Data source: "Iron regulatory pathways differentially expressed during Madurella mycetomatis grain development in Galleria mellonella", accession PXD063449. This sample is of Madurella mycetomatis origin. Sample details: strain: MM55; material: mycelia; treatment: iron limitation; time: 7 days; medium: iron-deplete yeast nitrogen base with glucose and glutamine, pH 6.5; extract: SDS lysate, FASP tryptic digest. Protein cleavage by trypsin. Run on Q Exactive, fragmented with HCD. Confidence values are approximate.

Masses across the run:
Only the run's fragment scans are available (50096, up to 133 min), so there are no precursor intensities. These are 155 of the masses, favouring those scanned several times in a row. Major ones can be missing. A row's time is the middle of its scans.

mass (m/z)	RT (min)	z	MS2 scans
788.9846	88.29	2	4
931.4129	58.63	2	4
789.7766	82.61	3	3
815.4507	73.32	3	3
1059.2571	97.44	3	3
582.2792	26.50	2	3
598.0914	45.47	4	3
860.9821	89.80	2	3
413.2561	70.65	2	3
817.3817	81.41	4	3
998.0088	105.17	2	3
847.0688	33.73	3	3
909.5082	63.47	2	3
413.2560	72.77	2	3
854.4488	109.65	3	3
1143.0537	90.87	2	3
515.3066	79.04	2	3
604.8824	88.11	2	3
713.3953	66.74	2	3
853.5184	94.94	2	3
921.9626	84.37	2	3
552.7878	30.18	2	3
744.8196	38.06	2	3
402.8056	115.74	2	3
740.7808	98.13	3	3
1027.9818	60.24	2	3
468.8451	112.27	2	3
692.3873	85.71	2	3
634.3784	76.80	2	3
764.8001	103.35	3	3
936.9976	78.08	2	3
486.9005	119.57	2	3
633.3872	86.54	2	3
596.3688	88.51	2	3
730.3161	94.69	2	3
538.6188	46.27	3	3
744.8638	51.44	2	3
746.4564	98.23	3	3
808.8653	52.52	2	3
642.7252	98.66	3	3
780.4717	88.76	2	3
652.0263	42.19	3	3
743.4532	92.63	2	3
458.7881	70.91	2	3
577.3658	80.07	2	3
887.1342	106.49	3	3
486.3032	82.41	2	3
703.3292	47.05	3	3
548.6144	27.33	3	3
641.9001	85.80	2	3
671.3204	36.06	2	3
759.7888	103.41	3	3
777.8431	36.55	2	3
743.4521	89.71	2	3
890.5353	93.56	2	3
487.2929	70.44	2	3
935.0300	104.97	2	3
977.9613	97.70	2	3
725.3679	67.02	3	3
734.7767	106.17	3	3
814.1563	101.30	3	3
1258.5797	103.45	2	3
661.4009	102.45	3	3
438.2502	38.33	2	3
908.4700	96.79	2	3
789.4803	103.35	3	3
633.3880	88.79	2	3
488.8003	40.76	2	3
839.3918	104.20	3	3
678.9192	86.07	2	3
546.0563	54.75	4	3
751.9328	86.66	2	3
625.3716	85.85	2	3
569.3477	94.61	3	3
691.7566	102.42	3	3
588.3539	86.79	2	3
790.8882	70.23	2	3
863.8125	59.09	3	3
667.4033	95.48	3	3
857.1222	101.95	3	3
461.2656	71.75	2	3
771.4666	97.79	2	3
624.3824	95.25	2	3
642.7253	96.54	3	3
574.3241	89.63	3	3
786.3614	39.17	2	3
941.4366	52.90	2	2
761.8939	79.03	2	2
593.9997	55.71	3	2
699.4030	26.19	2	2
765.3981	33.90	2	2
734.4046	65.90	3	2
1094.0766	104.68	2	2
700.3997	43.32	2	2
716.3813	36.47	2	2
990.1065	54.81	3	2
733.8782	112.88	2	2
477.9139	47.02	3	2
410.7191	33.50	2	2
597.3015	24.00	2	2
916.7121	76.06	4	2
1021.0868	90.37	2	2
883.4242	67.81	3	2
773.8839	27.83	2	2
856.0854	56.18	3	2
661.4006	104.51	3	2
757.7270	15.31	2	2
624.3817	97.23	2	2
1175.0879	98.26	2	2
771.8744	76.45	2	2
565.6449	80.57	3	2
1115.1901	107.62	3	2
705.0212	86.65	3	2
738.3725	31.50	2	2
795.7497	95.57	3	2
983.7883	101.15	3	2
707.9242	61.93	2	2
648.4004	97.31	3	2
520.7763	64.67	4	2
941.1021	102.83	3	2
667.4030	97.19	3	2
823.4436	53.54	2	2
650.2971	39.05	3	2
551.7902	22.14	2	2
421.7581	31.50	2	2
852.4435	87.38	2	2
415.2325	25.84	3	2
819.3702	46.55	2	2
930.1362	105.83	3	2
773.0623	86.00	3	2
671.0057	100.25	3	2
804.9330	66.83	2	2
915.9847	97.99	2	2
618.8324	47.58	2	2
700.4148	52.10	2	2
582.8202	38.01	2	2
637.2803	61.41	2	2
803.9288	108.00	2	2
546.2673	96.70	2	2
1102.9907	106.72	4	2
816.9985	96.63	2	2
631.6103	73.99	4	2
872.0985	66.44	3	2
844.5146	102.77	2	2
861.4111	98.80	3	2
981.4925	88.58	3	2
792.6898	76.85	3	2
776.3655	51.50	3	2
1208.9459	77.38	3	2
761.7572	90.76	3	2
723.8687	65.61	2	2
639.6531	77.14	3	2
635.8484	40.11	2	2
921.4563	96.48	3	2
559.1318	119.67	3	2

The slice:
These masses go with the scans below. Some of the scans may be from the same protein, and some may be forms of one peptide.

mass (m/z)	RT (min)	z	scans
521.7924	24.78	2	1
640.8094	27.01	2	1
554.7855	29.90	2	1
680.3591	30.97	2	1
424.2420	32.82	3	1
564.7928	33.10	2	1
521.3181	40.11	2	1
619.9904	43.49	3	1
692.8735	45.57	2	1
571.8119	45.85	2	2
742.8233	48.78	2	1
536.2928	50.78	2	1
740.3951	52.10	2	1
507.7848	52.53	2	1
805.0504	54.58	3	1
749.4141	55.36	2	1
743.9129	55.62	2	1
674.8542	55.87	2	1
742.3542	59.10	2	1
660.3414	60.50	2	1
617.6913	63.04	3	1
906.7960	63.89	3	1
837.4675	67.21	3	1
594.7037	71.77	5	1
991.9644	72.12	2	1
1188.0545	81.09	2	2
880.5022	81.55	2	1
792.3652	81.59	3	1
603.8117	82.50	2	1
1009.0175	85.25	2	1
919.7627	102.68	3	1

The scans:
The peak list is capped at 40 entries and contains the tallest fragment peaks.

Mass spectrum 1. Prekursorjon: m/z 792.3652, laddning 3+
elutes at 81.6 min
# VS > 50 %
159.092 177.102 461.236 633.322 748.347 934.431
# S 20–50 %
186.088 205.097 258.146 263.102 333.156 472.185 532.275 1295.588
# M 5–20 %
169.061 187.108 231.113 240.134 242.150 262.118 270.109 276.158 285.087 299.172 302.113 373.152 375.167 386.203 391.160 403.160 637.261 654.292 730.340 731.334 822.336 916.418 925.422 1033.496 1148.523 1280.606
Possible sequences:
1. GFSTNFGQIQFDVWDTAGQEK (90%)
From: GTP-binding nuclear protein (MMYC01_207430, A0A175VUN5)
Fragment ions:
159.092,W immonium
177.102,a2+
186.088,internal GQ
205.097,b2+
242.150,internal QI
258.146,y2-H2O+
262.118,internal NF
263.102,internal FD
276.158,y2+
299.172,internal GQI
302.113,internal WD
333.156,internal FGQ
375.167,b4-H2O+
386.203,y3-H2O+
391.160,internal QFD
403.160,internal WDT
461.236,y4+
532.275,y5+
633.322,y6+
637.261,b6-NH3+
654.292,b6+
730.340,y7-H2O+
748.347,y7+
822.336,b8-NH3+
916.418,y8-H2O+
934.431,y8+
1033.496,y9+
1148.523,y10+
1295.588,y11+

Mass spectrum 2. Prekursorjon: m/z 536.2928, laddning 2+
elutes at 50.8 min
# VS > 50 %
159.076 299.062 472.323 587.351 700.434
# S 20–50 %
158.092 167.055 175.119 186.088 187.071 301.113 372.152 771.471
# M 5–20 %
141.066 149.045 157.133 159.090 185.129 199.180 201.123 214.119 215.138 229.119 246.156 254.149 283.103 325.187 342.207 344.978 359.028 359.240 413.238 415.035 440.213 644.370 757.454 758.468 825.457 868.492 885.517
Possible sequences:
1. DANAIDLIAR (99%)
From: Protein kinase gsk3 (MMYC01_210487, A0A175VNS8)
Fragment ions:
157.133,internal AI-CO
158.092,y1-NH3+
159.076,a2+
175.119,y1+
185.129,internal AI
186.088,internal AN
187.071,b2+
201.123,internal ID-CO
229.119,internal ID
246.156,y2+
283.103,b3-H2O+
301.113,b3+
342.207,y6-NH3++
359.240,y3+
372.152,b4+
413.238,internal AIDL
472.323,y4+
587.351,y5+
700.434,y6+
771.471,y7+
868.492,y8-NH3+
885.517,y8+

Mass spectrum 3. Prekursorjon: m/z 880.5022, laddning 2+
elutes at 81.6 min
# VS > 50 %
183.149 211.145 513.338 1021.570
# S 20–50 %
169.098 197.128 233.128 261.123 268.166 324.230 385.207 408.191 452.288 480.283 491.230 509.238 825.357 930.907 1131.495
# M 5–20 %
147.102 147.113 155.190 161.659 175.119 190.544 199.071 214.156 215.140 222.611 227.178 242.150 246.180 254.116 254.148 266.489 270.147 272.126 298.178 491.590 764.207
Possible sequences:
1. SSPLLQLPYFTPAVVK (90%)
From: Translocation protein sec63 (MMYC01_206587, A0A175W0K5)
Fragment ions:
147.113,y1+
246.180,y2+
254.116,b3-H2O+
268.166,internal PAV
270.147,internal TPA
272.126,b3+
324.230,internal PLL
385.207,b4+
408.191,internal PYF
452.288,internal PLLQ
480.283,b5-H2O+
509.238,internal PYFT
513.338,y5+
1021.570,y9+

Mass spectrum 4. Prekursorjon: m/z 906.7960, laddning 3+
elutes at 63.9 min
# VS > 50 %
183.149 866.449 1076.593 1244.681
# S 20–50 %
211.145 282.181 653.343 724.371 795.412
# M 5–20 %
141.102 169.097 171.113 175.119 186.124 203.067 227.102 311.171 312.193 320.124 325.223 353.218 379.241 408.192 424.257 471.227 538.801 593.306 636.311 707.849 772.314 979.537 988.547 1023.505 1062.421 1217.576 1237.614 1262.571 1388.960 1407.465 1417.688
Possible sequences:
1. TGKPIMESSSDEPIPAPLAAAPYFAR at M+2 (90%)
From: Translocation protein sec63 (MMYC01_206587, A0A175W0K5)
Fragment ions:
141.102,internal PA-CO
169.097,internal PA
175.119,y1+
183.149,internal PI-CO
186.124,internal GK
203.067,internal SD
211.145,internal PI
227.102,internal EP
282.181,internal IPA
311.171,internal AAAP
353.218,internal APLA
408.192,internal PYF
424.257,internal PLAAA
471.227,internal PIME
538.801,y10++
636.311,y5-NH3+
653.343,y5+
724.371,y6+
795.412,y7+
866.449,y8+
979.537,y9+
1023.505,b21-H2O++
1076.593,y10+
1244.681,y12+
1262.571,b12+

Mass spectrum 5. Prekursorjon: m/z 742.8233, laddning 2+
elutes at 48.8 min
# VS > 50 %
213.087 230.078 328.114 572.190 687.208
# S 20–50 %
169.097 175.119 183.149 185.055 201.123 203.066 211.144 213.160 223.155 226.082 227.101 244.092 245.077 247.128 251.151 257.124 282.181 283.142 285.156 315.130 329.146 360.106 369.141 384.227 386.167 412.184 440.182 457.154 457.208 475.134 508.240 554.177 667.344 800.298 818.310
Possible sequences:
1. AAANEPLPDDEDDL (60%)
From: GTP-binding nuclear protein (MMYC01_207430, A0A175VUN5), if the peptide is right
Fragment ions:
247.128,y2+
440.182,b5-NH3+
457.208,b5+
667.344,b7+
800.298,y7-H2O+
818.310,y7+

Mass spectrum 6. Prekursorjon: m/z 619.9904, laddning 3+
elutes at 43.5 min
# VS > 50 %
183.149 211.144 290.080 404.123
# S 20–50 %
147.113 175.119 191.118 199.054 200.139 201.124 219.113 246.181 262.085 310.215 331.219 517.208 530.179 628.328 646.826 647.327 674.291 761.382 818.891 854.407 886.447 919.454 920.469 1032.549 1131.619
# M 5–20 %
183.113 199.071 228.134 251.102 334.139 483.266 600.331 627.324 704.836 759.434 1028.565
Possible sequences:
1. C[+57.0215]ENIPIVLC[+57.0215]GNKVDVK (99%)
From: GTP-binding nuclear protein (MMYC01_207430, A0A175VUN5)
Fragment ions:
147.113,y1+
246.181,y2+
262.085,a2+
290.080,b2+
310.215,internal PIV
404.123,b3+
517.208,b4+
759.434,y7+
1032.549,y9+
1131.619,y10+

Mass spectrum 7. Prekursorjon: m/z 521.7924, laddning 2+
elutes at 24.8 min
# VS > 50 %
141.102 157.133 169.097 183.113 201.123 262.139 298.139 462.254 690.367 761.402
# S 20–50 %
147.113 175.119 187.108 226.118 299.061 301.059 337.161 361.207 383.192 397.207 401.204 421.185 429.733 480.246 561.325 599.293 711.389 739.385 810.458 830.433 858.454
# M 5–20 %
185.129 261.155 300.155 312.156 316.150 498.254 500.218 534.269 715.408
Possible sequences:
1. LAPAEVTVDK (99%)
From: GTP-binding nuclear protein (MMYC01_207430, A0A175VUN5)
Fragment ions:
147.113,y1+
157.133,a2+
185.129,b2+
262.139,y2+
298.139,internal PAE
300.155,internal AEV
316.150,internal TVD
361.207,y3+
397.207,internal PAEV
401.204,internal AEVT
429.733,y8++
462.254,y4+
498.254,internal PAEVT
561.325,y5+
690.367,y6+
761.402,y7+
858.454,y8+

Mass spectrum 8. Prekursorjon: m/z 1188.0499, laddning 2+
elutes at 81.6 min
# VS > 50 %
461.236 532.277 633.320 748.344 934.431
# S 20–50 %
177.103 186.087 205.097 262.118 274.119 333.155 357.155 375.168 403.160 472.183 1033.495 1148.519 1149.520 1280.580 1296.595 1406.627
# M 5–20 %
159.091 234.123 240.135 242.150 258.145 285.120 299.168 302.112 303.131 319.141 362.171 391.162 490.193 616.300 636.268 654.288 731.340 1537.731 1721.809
Same neutral mass as scan 1, at another charge and at about the same time. The peaks in common include that scan's b6+, y4+, y5+, y6+, y7+, y8+, y9+ and y10+.
Possible sequences:
1. GFSTNFGQIQFDVWDTAGQEK (90%)
From: GTP-binding nuclear protein (MMYC01_207430, A0A175VUN5)
Fragment ions:
159.091,W immonium
177.103,a2+
186.087,internal GQ
205.097,b2+
234.123,internal NF-CO
242.150,internal QI
258.145,y2-H2O+
262.118,internal NF
274.119,b3-H2O+
285.120,internal STN-H2O
302.112,internal WD
303.131,internal STN
319.141,internal NFG
333.155,internal FGQ
362.171,internal FDV
375.168,b4-H2O+
391.162,internal QFD
403.160,internal WDT
461.236,y4+
490.193,b5-NH3+
532.277,y5+
633.320,y6+
654.288,b6+
748.344,y7+
934.431,y8+
1033.495,y9+
1148.519,y10+
1149.520,y10+ isotope
1406.627,y12-NH3+
1721.809,y15+

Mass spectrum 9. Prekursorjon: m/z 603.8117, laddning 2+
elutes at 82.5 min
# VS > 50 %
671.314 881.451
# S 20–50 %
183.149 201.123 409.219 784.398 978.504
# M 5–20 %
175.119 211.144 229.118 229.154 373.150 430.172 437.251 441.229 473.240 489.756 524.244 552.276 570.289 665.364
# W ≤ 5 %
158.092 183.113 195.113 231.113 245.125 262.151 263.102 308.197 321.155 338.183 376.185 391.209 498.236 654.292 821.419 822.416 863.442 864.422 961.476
Possible sequences:
1. DLPPLFDFSR (99%)
From: Protein kinase gsk3 (MMYC01_210487, A0A175VNS8)
Fragment ions:
158.092,y1-NH3+
175.119,y1+
183.149,internal LP-CO
195.113,internal PP
201.123,a2+
211.144,internal LP
229.118,b2+
245.125,y2-NH3+
262.151,y2+
263.102,internal FD
308.197,internal LPP
376.185,internal LFD
391.209,y3-H2O+
409.219,y3+
441.229,y7++
473.240,internal PLFD
489.756,y8++
524.244,y4+
570.289,internal PPLFD
654.292,y5-NH3+
665.364,b6-H2O+
671.314,y5+
784.398,y6+
863.442,y7-H2O+
864.422,y7-NH3+
881.451,y7+
961.476,y8-NH3+
978.504,y8+

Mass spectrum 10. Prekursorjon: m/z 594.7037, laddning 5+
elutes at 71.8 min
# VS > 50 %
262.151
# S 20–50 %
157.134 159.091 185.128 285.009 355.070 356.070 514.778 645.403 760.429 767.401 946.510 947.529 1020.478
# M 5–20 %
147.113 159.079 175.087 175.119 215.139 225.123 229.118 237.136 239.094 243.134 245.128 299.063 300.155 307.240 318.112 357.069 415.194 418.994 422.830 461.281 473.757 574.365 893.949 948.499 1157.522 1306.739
Possible sequences:
1. LAAIDAMVHPFFDELRDPSTRLPDSR (60%)
From: Protein kinase gsk3 (MMYC01_210487, A0A175VNS8), if the peptide is right
Fragment ions:
157.134,a2+
175.119,y1+
185.128,b2+
245.128,y2-NH3+
262.151,y2+
300.155,internal AID
318.112,internal DAM
514.778,y9++
767.401,b8-H2O+
893.949,y15-NH3++

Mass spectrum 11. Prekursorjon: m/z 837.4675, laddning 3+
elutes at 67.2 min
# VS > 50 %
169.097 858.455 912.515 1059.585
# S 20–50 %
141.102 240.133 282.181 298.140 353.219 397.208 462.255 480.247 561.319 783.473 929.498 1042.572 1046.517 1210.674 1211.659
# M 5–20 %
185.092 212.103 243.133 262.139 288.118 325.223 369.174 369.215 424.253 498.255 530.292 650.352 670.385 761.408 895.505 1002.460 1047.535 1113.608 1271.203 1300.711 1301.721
Compared with scan 7, this peptide measures about 1467.81 Da heavier. The peaks in common include scan 7's y2+, y4+, y5+, y7+ and y8+.
Possible sequences:
1. KLVGNSALEFVAAPALAPAEVTVDK (99%)
From: GTP-binding nuclear protein (MMYC01_207430, A0A175VUN5)
Fragment ions:
141.102,internal AP-CO
169.097,internal AP
240.133,internal AAP
243.133,internal LE
262.139,y2+
282.181,internal PAL
298.140,internal PAE
353.219,internal APAL
369.174,internal APAE
397.208,internal PAEV
462.255,y4+
498.255,internal PAEVT
530.292,b10++
561.319,y5+
670.385,b7+
761.408,y7+
783.473,b8+
858.455,y8+
895.505,b9-NH3+
912.515,b9+
929.498,y9+
1042.572,y10+
1059.585,b10+
1113.608,y11+
1210.674,y12+
1211.659,b12-H2O+
1300.711,b13+
1301.721,b13+ isotope

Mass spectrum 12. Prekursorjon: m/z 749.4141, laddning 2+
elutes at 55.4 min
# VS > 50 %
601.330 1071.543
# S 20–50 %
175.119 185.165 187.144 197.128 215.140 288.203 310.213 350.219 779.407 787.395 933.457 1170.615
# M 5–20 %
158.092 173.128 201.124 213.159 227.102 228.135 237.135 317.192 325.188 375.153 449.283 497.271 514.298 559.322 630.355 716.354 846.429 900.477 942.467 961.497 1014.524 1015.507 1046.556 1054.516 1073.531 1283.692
Possible sequences:
1. ITIVGNLADSPELR (99%)
From: Single-stranded DNA-binding protein (MMYC01_207898, A0A175VYV7)
Fragment ions:
158.092,y1-NH3+
175.119,y1+
185.165,internal IV-CO
187.144,a2+
197.128,b2-H2O+
213.159,internal IV
215.140,b2+
227.102,internal PE
228.135,internal NL
288.203,y2+
310.213,b3-H2O+
497.271,y4-NH3+
514.298,y4+
601.330,y5+
716.354,y6+
787.395,y7+
900.477,y8+
1014.524,y9+
1054.516,y10-NH3+
1071.543,y10+
1170.615,y11+
1283.692,y12+

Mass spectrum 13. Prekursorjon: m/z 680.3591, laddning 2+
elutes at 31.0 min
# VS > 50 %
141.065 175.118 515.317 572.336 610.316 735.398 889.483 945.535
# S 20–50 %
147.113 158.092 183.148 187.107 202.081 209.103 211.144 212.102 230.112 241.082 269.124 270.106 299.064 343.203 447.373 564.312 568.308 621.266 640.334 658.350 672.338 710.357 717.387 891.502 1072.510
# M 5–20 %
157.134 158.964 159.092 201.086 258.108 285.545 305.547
Possible sequences:
1. [+42.0106]-ASNRPAAFNTLR (75%)
From: Protein kinase gsk3 (MMYC01_210487, A0A175VNS8), if the peptide is right
Fragment ions:
158.092,y1-NH3+
175.118,y1+
201.086,b2+
710.357,b7+
889.483,y8+
1072.510,b10+

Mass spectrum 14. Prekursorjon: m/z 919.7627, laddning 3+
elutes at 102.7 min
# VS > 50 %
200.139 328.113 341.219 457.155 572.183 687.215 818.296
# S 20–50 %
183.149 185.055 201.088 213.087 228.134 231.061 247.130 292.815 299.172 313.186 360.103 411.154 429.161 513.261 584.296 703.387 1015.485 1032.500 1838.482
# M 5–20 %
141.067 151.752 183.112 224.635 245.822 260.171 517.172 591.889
Possible sequences:
1. NLLAQYEAEIQAAANEPLPDDEDDL (90%)
From: GTP-binding nuclear protein (MMYC01_207430, A0A175VUN5)
Fragment ions:
200.139,a2+
228.134,b2+
247.130,y2+
313.186,internal LAQ
328.113,internal PDD
341.219,b3+
360.103,internal DDE
457.155,internal PDDE
572.183,internal PDDED
687.215,internal PDDEDD
703.387,b6+
818.296,y7+
1015.485,b9-NH3+
1032.500,b9+

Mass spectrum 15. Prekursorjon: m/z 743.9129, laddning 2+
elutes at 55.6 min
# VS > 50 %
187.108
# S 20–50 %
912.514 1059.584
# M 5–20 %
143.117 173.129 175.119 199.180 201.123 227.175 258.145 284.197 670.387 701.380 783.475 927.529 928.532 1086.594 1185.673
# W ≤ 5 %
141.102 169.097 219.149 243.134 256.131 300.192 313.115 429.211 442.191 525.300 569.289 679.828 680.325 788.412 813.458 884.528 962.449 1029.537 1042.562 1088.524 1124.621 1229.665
Compared with scan 11, this peptide measures about 1023.57 Da lighter. Recurring here: scan 11's b7+, b8+, b9+ and b10+. Moved by the same mass: that scan's y12+ to 187.108 (y2+ here).
Possible sequences:
1. KLVGNSALEFVAAPA (80%)
From: GTP-binding nuclear protein (MMYC01_207430, A0A175VUN5), if the peptide is right
Fragment ions:
169.097,y2-H2O+
187.108,y2+
243.134,internal LE
258.145,y3+
670.387,b7+
783.475,b8+
912.514,b9+
1042.562,b10-NH3+
1059.584,b10+

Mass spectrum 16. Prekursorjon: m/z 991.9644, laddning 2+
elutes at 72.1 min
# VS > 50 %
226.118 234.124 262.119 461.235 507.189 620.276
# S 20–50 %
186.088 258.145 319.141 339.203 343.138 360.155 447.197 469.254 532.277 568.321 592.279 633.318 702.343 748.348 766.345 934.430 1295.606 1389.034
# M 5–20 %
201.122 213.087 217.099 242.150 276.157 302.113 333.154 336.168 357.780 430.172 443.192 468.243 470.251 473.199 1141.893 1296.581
Compared with scan 1, the neutral mass is about 392.16 Da lighter. Shared peaks include that scan's y2+, y4+, y5+, y6+, y7+, y8+ and y11+.
Possible sequences:
1. NFGQIQFDVWDTAGQEK (99%)
From: GTP-binding nuclear protein (MMYC01_207430, A0A175VUN5)
Fragment ions:
186.088,internal GQ
234.124,a2+
242.150,internal QI
258.145,y2-H2O+
262.119,b2+
276.157,y2+
302.113,b3-NH3+
319.141,b3+
333.154,internal FGQ
430.172,b4-NH3+
447.197,b4+
461.235,y4+
532.277,y5+
633.318,y6+
748.348,y7+
934.430,y8+
1295.606,y11+

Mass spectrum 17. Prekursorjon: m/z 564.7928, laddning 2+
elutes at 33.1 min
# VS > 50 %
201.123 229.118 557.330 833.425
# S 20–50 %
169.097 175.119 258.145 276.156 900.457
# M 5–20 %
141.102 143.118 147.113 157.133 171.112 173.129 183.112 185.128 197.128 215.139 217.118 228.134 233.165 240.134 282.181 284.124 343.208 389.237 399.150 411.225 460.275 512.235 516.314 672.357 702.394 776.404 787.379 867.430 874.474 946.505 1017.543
Possible sequences:
1. VELDDPALEK (99%)
From: Translocation protein sec63 (MMYC01_206587, A0A175W0K5)
Fragment ions:
141.102,internal PA-CO
147.113,y1+
157.133,internal AL-CO
169.097,internal PA
185.128,internal AL
201.123,a2+
229.118,b2+
258.145,y2-H2O+
276.156,y2+
282.181,internal PAL
284.124,internal DPA
389.237,y3+
399.150,internal DDPA
411.225,internal PALE
460.275,y4+
557.330,y5+
672.357,y6+
787.379,y7+
900.457,y8+

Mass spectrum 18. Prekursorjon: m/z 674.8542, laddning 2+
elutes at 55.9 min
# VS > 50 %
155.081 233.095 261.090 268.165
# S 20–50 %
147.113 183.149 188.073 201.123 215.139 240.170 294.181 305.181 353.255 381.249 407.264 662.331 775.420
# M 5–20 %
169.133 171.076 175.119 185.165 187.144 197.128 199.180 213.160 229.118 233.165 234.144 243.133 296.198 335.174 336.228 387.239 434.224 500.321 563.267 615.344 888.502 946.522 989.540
Possible sequences:
1. MEVTLIVEEASK (99%)
From: Translocation protein sec63 (MMYC01_206587, A0A175W0K5)
Fragment ions:
147.113,y1+
233.095,a2+
234.144,y2+
261.090,b2+
305.181,y3+
434.224,y4+
563.267,y5+
662.331,y6+
775.420,y7+
888.502,y8+

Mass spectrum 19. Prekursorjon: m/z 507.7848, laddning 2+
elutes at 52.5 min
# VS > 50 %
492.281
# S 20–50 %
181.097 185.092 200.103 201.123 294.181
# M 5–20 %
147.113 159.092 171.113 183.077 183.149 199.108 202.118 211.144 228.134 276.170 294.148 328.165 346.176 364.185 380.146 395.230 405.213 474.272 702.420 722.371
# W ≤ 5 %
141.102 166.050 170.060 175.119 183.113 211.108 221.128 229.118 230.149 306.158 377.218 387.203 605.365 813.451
Possible sequences:
1. [+42.0106]-AAQPIPTFK (99%)
From: GTP-binding nuclear protein (MMYC01_207430, A0A175VUN5)
Fragment ions:
147.113,y1+
171.113,internal PT-CO
181.097,internal PT-H2O
183.149,internal PI-CO
185.092,b2+
199.108,internal PT
200.103,internal AQ
211.144,internal PI
276.170,y2-H2O+
294.181,y2+
328.165,internal PTF-H2O
346.176,internal PTF
377.218,y3-H2O+
395.230,y3+
474.272,y4-H2O+
492.281,y4+
605.365,y5+
702.420,y6+
813.451,y7-NH3+

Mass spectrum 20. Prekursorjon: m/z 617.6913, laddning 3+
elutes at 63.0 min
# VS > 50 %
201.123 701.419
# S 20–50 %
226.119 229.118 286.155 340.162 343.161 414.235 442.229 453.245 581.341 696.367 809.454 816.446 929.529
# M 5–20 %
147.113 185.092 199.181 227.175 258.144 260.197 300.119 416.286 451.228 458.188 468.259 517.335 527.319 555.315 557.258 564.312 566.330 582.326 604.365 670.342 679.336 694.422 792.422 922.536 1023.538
Possible sequences:
1. DIKPQNLLLDPSTGVLK (99%)
From: Protein kinase gsk3 (MMYC01_210487, A0A175VNS8)
Fragment ions:
147.113,y1+
185.092,internal PS
199.181,internal LL-CO
201.123,a2+
226.119,internal PQ
227.175,internal LL
229.118,b2+
258.144,internal TGV
260.197,y2+
300.119,internal DPS
340.162,internal PQN
343.161,internal PSTG
416.286,y4+
442.229,internal PSTGV
453.245,internal PQNL
468.259,internal KPQN
517.335,y5+
555.315,internal PSTGVL
564.312,b5-H2O+
566.330,internal PQNLL
582.326,b5+
604.365,y6+
679.336,b6-NH3+
696.367,b6+
701.419,y7+
792.422,b7-NH3+
809.454,b7+
816.446,y8+
922.536,b8+
929.529,y9+

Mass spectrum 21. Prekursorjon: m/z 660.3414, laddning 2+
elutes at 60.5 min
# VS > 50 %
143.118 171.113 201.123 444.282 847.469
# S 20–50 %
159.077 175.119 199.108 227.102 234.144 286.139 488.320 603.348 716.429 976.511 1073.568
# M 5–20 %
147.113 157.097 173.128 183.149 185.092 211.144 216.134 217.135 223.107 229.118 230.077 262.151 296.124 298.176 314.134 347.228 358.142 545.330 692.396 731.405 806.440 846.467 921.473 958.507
Possible sequences:
1. GLDIDNFTPLSK (90%)
From: Protein kinase gsk3 (MMYC01_210487, A0A175VNS8)
Fragment ions:
143.118,a2+
147.113,y1+
171.113,b2+
216.134,y2-H2O+
234.144,y2+
286.139,b3+
298.176,internal PLS
347.228,y3+
444.282,y4+
545.330,y5+
692.396,y6+
806.440,y7+
921.473,y8+

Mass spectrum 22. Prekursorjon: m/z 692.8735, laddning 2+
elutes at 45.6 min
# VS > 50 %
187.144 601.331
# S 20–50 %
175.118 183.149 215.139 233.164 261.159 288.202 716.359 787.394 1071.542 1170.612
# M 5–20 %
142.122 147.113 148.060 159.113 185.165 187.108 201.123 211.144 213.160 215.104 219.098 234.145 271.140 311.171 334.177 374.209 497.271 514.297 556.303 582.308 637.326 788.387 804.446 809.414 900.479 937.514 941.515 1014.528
Relative to scan 12, this peptide measures about 113.08 Da lighter. Recurring here: scan 12's y4+, y5+, y6+, y7+, y8+, y9+, y10+ and y11+.
Possible sequences:
1. TIVGNLADSPELR (99%)
From: Single-stranded DNA-binding protein (MMYC01_207898, A0A175VYV7)
Fragment ions:
175.118,y1+
185.165,internal IV-CO
187.144,a2+
213.160,internal IV
215.139,b2+
271.140,internal VGN
288.202,y2+
497.271,y4-NH3+
514.297,y4+
601.331,y5+
716.359,y6+
787.394,y7+
900.479,y8+
1014.528,y9+
1071.542,y10+
1170.612,y11+

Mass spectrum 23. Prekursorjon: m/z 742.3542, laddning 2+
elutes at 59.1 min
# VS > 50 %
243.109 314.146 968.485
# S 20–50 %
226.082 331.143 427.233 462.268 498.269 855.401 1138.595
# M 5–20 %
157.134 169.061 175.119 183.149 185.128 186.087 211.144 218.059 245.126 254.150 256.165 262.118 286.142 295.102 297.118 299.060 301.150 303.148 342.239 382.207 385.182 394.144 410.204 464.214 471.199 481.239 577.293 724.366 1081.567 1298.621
Possible sequences:
1. GQC[+57.0215]GIIMFDVTSR (99%)
From: GTP-binding nuclear protein (MMYC01_207430, A0A175VUN5)
Fragment ions:
169.061,b2-NH3+
175.119,y1+
186.087,b2+
245.126,y2-NH3+
331.143,internal C[+57.0215]GI
394.144,internal MFD
462.268,y4+
577.293,y5+
724.366,y6+
855.401,y7+
968.485,y8+
1081.567,y9+
1138.595,y10+
1298.621,y11+

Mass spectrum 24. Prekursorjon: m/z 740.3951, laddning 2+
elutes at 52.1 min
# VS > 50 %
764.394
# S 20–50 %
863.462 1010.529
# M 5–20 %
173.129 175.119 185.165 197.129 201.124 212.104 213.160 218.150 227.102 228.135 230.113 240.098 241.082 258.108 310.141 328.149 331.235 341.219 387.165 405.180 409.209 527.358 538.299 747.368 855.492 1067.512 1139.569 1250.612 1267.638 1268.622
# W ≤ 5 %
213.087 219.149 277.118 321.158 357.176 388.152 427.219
Possible sequences:
1. LVQEFVPETVYR (99%)
From: Protein kinase gsk3 (MMYC01_210487, A0A175VNS8)
Fragment ions:
173.129,internal TV-CO
175.119,y1+
185.165,a2+
197.129,internal VP
201.124,internal TV
213.160,b2+
227.102,internal PE
228.135,internal VQ
230.113,internal QE-CO
240.098,internal QE-H2O
258.108,internal QE
277.118,internal EF
310.141,internal PET-H2O
321.158,y2-NH3+
328.149,internal PET
341.219,b3+
357.176,internal VQE
387.165,internal QEF-H2O
405.180,internal QEF
427.219,internal VPET
538.299,y4+
747.368,y6-NH3+
764.394,y6+
863.462,y7+
1010.529,y8+
1139.569,y9+
1250.612,y10-NH3+
1267.638,y10+

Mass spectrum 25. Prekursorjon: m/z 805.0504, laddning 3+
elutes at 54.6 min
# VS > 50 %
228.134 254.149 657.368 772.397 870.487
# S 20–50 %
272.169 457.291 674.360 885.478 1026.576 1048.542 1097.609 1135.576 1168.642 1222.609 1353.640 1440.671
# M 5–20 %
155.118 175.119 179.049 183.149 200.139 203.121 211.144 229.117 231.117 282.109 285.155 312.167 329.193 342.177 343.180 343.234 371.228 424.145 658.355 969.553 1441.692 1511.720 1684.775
Possible sequences:
1. GTLVMVEGDASMSSYIDAEGKPR (98%)
From: Single-stranded DNA-binding protein (MMYC01_207898, A0A175VYV7)
Fragment ions:
175.119,y1+
203.121,internal VM-CO
229.117,internal VE
231.117,internal VM
254.149,b3-H2O+
272.169,y2+
285.155,y5-NH3++
329.193,y6++
343.234,a4+
371.228,b4+
457.291,y4+
657.368,y6+
772.397,y7+
885.478,y8+
1048.542,y9+
1135.576,y10+
1222.609,y11+
1353.640,y12+
1440.671,y13+
1511.720,y14+

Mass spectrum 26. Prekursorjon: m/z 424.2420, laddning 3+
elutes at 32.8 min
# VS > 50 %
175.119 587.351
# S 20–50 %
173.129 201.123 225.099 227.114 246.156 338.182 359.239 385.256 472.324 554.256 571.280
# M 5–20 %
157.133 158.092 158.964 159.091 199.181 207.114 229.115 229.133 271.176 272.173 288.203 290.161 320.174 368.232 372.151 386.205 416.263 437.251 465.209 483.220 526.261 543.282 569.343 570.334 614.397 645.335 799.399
Compared with scan 2, this peptide measures about 199.13 Da heavier. The peaks in common include that scan's y1+, y2+, y3+, y4+ and y5+. Moved by the same mass: that scan's b2+ to 386.205 (b4+ here), b4+ to 571.280 (b6+ here).
Possible sequences:
1. KADANAIDLIAR (99%)
From: Protein kinase gsk3 (MMYC01_210487, A0A175VNS8)
Fragment ions:
158.092,y1-NH3+
175.119,y1+
229.133,y2-NH3+
246.156,y2+
359.239,y3+
372.151,internal ADAN
386.205,b4+
472.324,y4+
483.220,b5-NH3+
554.256,b6-NH3+
569.343,y5-H2O+
570.334,y5-NH3+
571.280,b6+
587.351,y5+
799.399,b8+

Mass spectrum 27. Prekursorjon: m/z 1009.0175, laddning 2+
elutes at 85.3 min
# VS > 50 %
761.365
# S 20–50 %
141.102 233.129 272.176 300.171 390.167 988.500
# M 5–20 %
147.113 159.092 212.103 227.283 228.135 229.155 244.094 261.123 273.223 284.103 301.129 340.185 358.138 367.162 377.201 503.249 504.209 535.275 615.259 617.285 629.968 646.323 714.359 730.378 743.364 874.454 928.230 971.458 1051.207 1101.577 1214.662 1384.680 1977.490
Possible sequences:
1. LWNPYEILNLPESATEK (99%)
From: Translocation protein sec63 (MMYC01_206587, A0A175W0K5)
Fragment ions:
147.113,y1+
159.092,W immonium
212.103,internal NP
228.135,internal LN
233.129,internal PY-CO
261.123,internal PY
272.176,a2+
300.171,b2+
301.129,internal WN
340.185,internal LPE
377.201,y3+
390.167,internal PYE
503.249,internal PYEI
504.209,internal NPYE
535.275,y5+
615.259,internal PESATE
730.378,internal PYEILN
743.364,y7-H2O+
761.365,y7+
874.454,y8+
971.458,y9-NH3+
988.500,y9+
1101.577,y10+
1214.662,y11+

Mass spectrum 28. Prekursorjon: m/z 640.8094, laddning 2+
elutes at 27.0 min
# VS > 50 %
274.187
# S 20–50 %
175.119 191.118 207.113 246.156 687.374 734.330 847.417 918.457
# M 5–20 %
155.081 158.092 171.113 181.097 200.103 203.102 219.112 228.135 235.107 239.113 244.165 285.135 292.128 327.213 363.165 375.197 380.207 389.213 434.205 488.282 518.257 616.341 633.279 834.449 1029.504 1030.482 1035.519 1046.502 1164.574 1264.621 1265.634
Possible sequences:
1. AYQALTDEDVR (99%)
From: Translocation protein sec63 (MMYC01_206587, A0A175W0K5)
Fragment ions:
158.092,y1-NH3+
175.119,y1+
200.103,internal QA
207.113,a2+
235.107,b2+
274.187,y2+
292.128,internal YQ
363.165,b3+
389.213,y3+
434.205,b4+
518.257,y4+
633.279,y5+
734.330,y6+
847.417,y7+
918.457,y8+
1046.502,y9+

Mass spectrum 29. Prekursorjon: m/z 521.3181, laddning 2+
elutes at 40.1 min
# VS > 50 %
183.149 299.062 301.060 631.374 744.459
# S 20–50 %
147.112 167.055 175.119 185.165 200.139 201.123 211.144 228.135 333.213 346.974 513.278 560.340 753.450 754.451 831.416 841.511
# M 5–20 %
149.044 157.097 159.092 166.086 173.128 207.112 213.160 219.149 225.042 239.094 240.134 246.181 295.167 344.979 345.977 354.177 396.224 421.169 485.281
Possible sequences:
1. LSPLAGGLSVK (99%)
From: Translocation protein sec63 (MMYC01_206587, A0A175W0K5)
Fragment ions:
147.112,y1+
173.128,a2+
201.123,b2+
228.135,internal GGL
246.181,y2+
333.213,y3+
396.224,internal PLAGG
560.340,y6+
631.374,y7+
744.459,y8+
841.511,y9+

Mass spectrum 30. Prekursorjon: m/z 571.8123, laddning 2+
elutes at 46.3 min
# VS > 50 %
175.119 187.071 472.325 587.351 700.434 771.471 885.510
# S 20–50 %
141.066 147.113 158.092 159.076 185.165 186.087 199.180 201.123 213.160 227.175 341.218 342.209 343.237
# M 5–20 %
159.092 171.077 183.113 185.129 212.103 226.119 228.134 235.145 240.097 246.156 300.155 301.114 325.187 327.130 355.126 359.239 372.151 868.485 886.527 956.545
Compared with scan 2, this peptide measures about 71.04 Da heavier. The peaks in common include that scan's y1+, y2+, y3+, y4+, y5+, y6+, y7+ and y8+. Shifted by that mass: scan 2's b3+ to 372.151 (b4+ here).
Possible sequences:
1. ADANAIDLIAR (99%)
From: Protein kinase gsk3 (MMYC01_210487, A0A175VNS8)
Fragment ions:
158.092,y1-NH3+
159.076,a2+
175.119,y1+
185.129,internal AI
186.087,internal AN
187.071,b2+
199.180,internal LI-CO
227.175,internal LI
240.097,b3-H2O+
246.156,y2+
300.155,internal AID
301.114,internal DAN
355.126,b4-NH3+
359.239,y3+
372.151,b4+
472.325,y4+
587.351,y5+
700.434,y6+
771.471,y7+
868.485,y8-NH3+
885.510,y8+
956.545,y9+

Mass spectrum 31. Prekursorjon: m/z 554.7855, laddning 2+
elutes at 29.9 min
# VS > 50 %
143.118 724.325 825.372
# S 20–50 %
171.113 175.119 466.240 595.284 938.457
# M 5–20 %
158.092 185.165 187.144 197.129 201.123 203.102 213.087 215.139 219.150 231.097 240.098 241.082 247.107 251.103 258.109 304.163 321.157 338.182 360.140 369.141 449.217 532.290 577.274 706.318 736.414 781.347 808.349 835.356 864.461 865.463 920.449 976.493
Possible sequences:
1. GLLTEEQYR (99%)
From: Translocation protein sec63 (MMYC01_206587, A0A175W0K5)
Fragment ions:
143.118,a2+
158.092,y1-NH3+
171.113,b2+
175.119,y1+
187.144,internal LT-CO
197.129,internal LT-H2O
203.102,internal TE-CO
213.087,internal TE-H2O
215.139,internal LT
231.097,internal TE
240.098,internal EQ-H2O
258.109,internal EQ
321.157,y2-NH3+
338.182,y2+
360.140,internal TEE
449.217,y3-NH3+
466.240,y3+
577.274,y4-H2O+
595.284,y4+
706.318,y5-H2O+
724.325,y5+
808.349,y6-NH3+
825.372,y6+
920.449,y7-H2O+
938.457,y7+

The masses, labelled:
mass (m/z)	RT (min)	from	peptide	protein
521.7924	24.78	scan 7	LAPAEVTVDK	GTP-binding nuclear protein (A0A175VUN5)
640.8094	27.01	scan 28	AYQALTDEDVR	Translocation protein sec63 (A0A175W0K5)
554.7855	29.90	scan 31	GLLTEEQYR	Translocation protein sec63 (A0A175W0K5)
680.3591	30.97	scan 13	[+42.0106]-ASNRPAAFNTLR (uncertain)	Protein kinase gsk3 (A0A175VNS8), if the peptide is right
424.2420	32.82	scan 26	KADANAIDLIAR	Protein kinase gsk3 (A0A175VNS8)
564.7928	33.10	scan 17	VELDDPALEK	Translocation protein sec63 (A0A175W0K5)
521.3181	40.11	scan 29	LSPLAGGLSVK	Translocation protein sec63 (A0A175W0K5)
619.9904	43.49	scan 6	C[+57.0215]ENIPIVLC[+57.0215]GNKVDVK	GTP-binding nuclear protein (A0A175VUN5)
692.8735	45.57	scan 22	TIVGNLADSPELR	Single-stranded DNA-binding protein (A0A175VYV7)
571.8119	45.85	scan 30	ADANAIDLIAR	Protein kinase gsk3 (A0A175VNS8)
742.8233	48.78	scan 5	AAANEPLPDDEDDL (uncertain)	GTP-binding nuclear protein (A0A175VUN5), if the peptide is right
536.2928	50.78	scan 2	DANAIDLIAR	Protein kinase gsk3 (A0A175VNS8)
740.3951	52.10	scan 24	LVQEFVPETVYR	Protein kinase gsk3 (A0A175VNS8)
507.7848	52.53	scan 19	[+42.0106]-AAQPIPTFK	GTP-binding nuclear protein (A0A175VUN5)
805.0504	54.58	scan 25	GTLVMVEGDASMSSYIDAEGKPR	Single-stranded DNA-binding protein (A0A175VYV7)
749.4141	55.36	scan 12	ITIVGNLADSPELR	Single-stranded DNA-binding protein (A0A175VYV7)
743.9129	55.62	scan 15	KLVGNSALEFVAAPA (uncertain)	GTP-binding nuclear protein (A0A175VUN5), if the peptide is right
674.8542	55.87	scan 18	MEVTLIVEEASK	Translocation protein sec63 (A0A175W0K5)
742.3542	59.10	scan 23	GQC[+57.0215]GIIMFDVTSR	GTP-binding nuclear protein (A0A175VUN5)
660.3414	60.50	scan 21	GLDIDNFTPLSK	Protein kinase gsk3 (A0A175VNS8)
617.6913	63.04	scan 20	DIKPQNLLLDPSTGVLK	Protein kinase gsk3 (A0A175VNS8)
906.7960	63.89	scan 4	TGKPIMESSSDEPIPAPLAAAPYFAR at M+2	Translocation protein sec63 (A0A175W0K5)
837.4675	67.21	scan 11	KLVGNSALEFVAAPALAPAEVTVDK	GTP-binding nuclear protein (A0A175VUN5)
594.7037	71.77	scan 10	LAAIDAMVHPFFDELRDPSTRLPDSR (uncertain)	Protein kinase gsk3 (A0A175VNS8), if the peptide is right
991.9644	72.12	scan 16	NFGQIQFDVWDTAGQEK	GTP-binding nuclear protein (A0A175VUN5)
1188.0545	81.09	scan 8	GFSTNFGQIQFDVWDTAGQEK	GTP-binding nuclear protein (A0A175VUN5)
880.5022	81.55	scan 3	SSPLLQLPYFTPAVVK	Translocation protein sec63 (A0A175W0K5)
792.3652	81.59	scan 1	GFSTNFGQIQFDVWDTAGQEK	GTP-binding nuclear protein (A0A175VUN5)
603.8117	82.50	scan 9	DLPPLFDFSR	Protein kinase gsk3 (A0A175VNS8)
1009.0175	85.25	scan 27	LWNPYEILNLPESATEK	Translocation protein sec63 (A0A175W0K5)
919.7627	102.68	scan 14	NLLAQYEAEIQAAANEPLPDDEDDL	GTP-binding nuclear protein (A0A175VUN5)

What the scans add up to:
- Scans 1, 6, 7, 8, 11, 14, 16, 19 and 23: 8 peptides of GTP-binding nuclear protein (MMYC01_207430, A0A175VUN5). These scans cover residues 2-10, 49-69, 81-93, 110-125 and 153-202 of its 202 residues. Scans 5 and 15 may belong here too.
- Scans 2, 9, 20, 21, 24, 26 and 30: 7 peptides of Protein kinase gsk3 (MMYC01_210487, A0A175VNS8). These scans cover residues 109-120, 160-176, 286-297, 340-349 and 375-386 of its 394 residues. Scans 10 and 13 may belong here too.
- Scans 3, 4, 17, 18, 27, 28, 29 and 31: 8 peptides of Translocation protein sec63 (MMYC01_206587, A0A175W0K5). These scans cover residues 103-119, 160-170, 292-302, 329-338, 385-400, 431-439, 525-550 and 628-639 of its 712 residues.
- Scans 12, 22 and 25: 3 peptides of Single-stranded DNA-binding protein (MMYC01_207898, A0A175VYV7). These scans cover residues 32-45 and 94-116 of its 145 residues.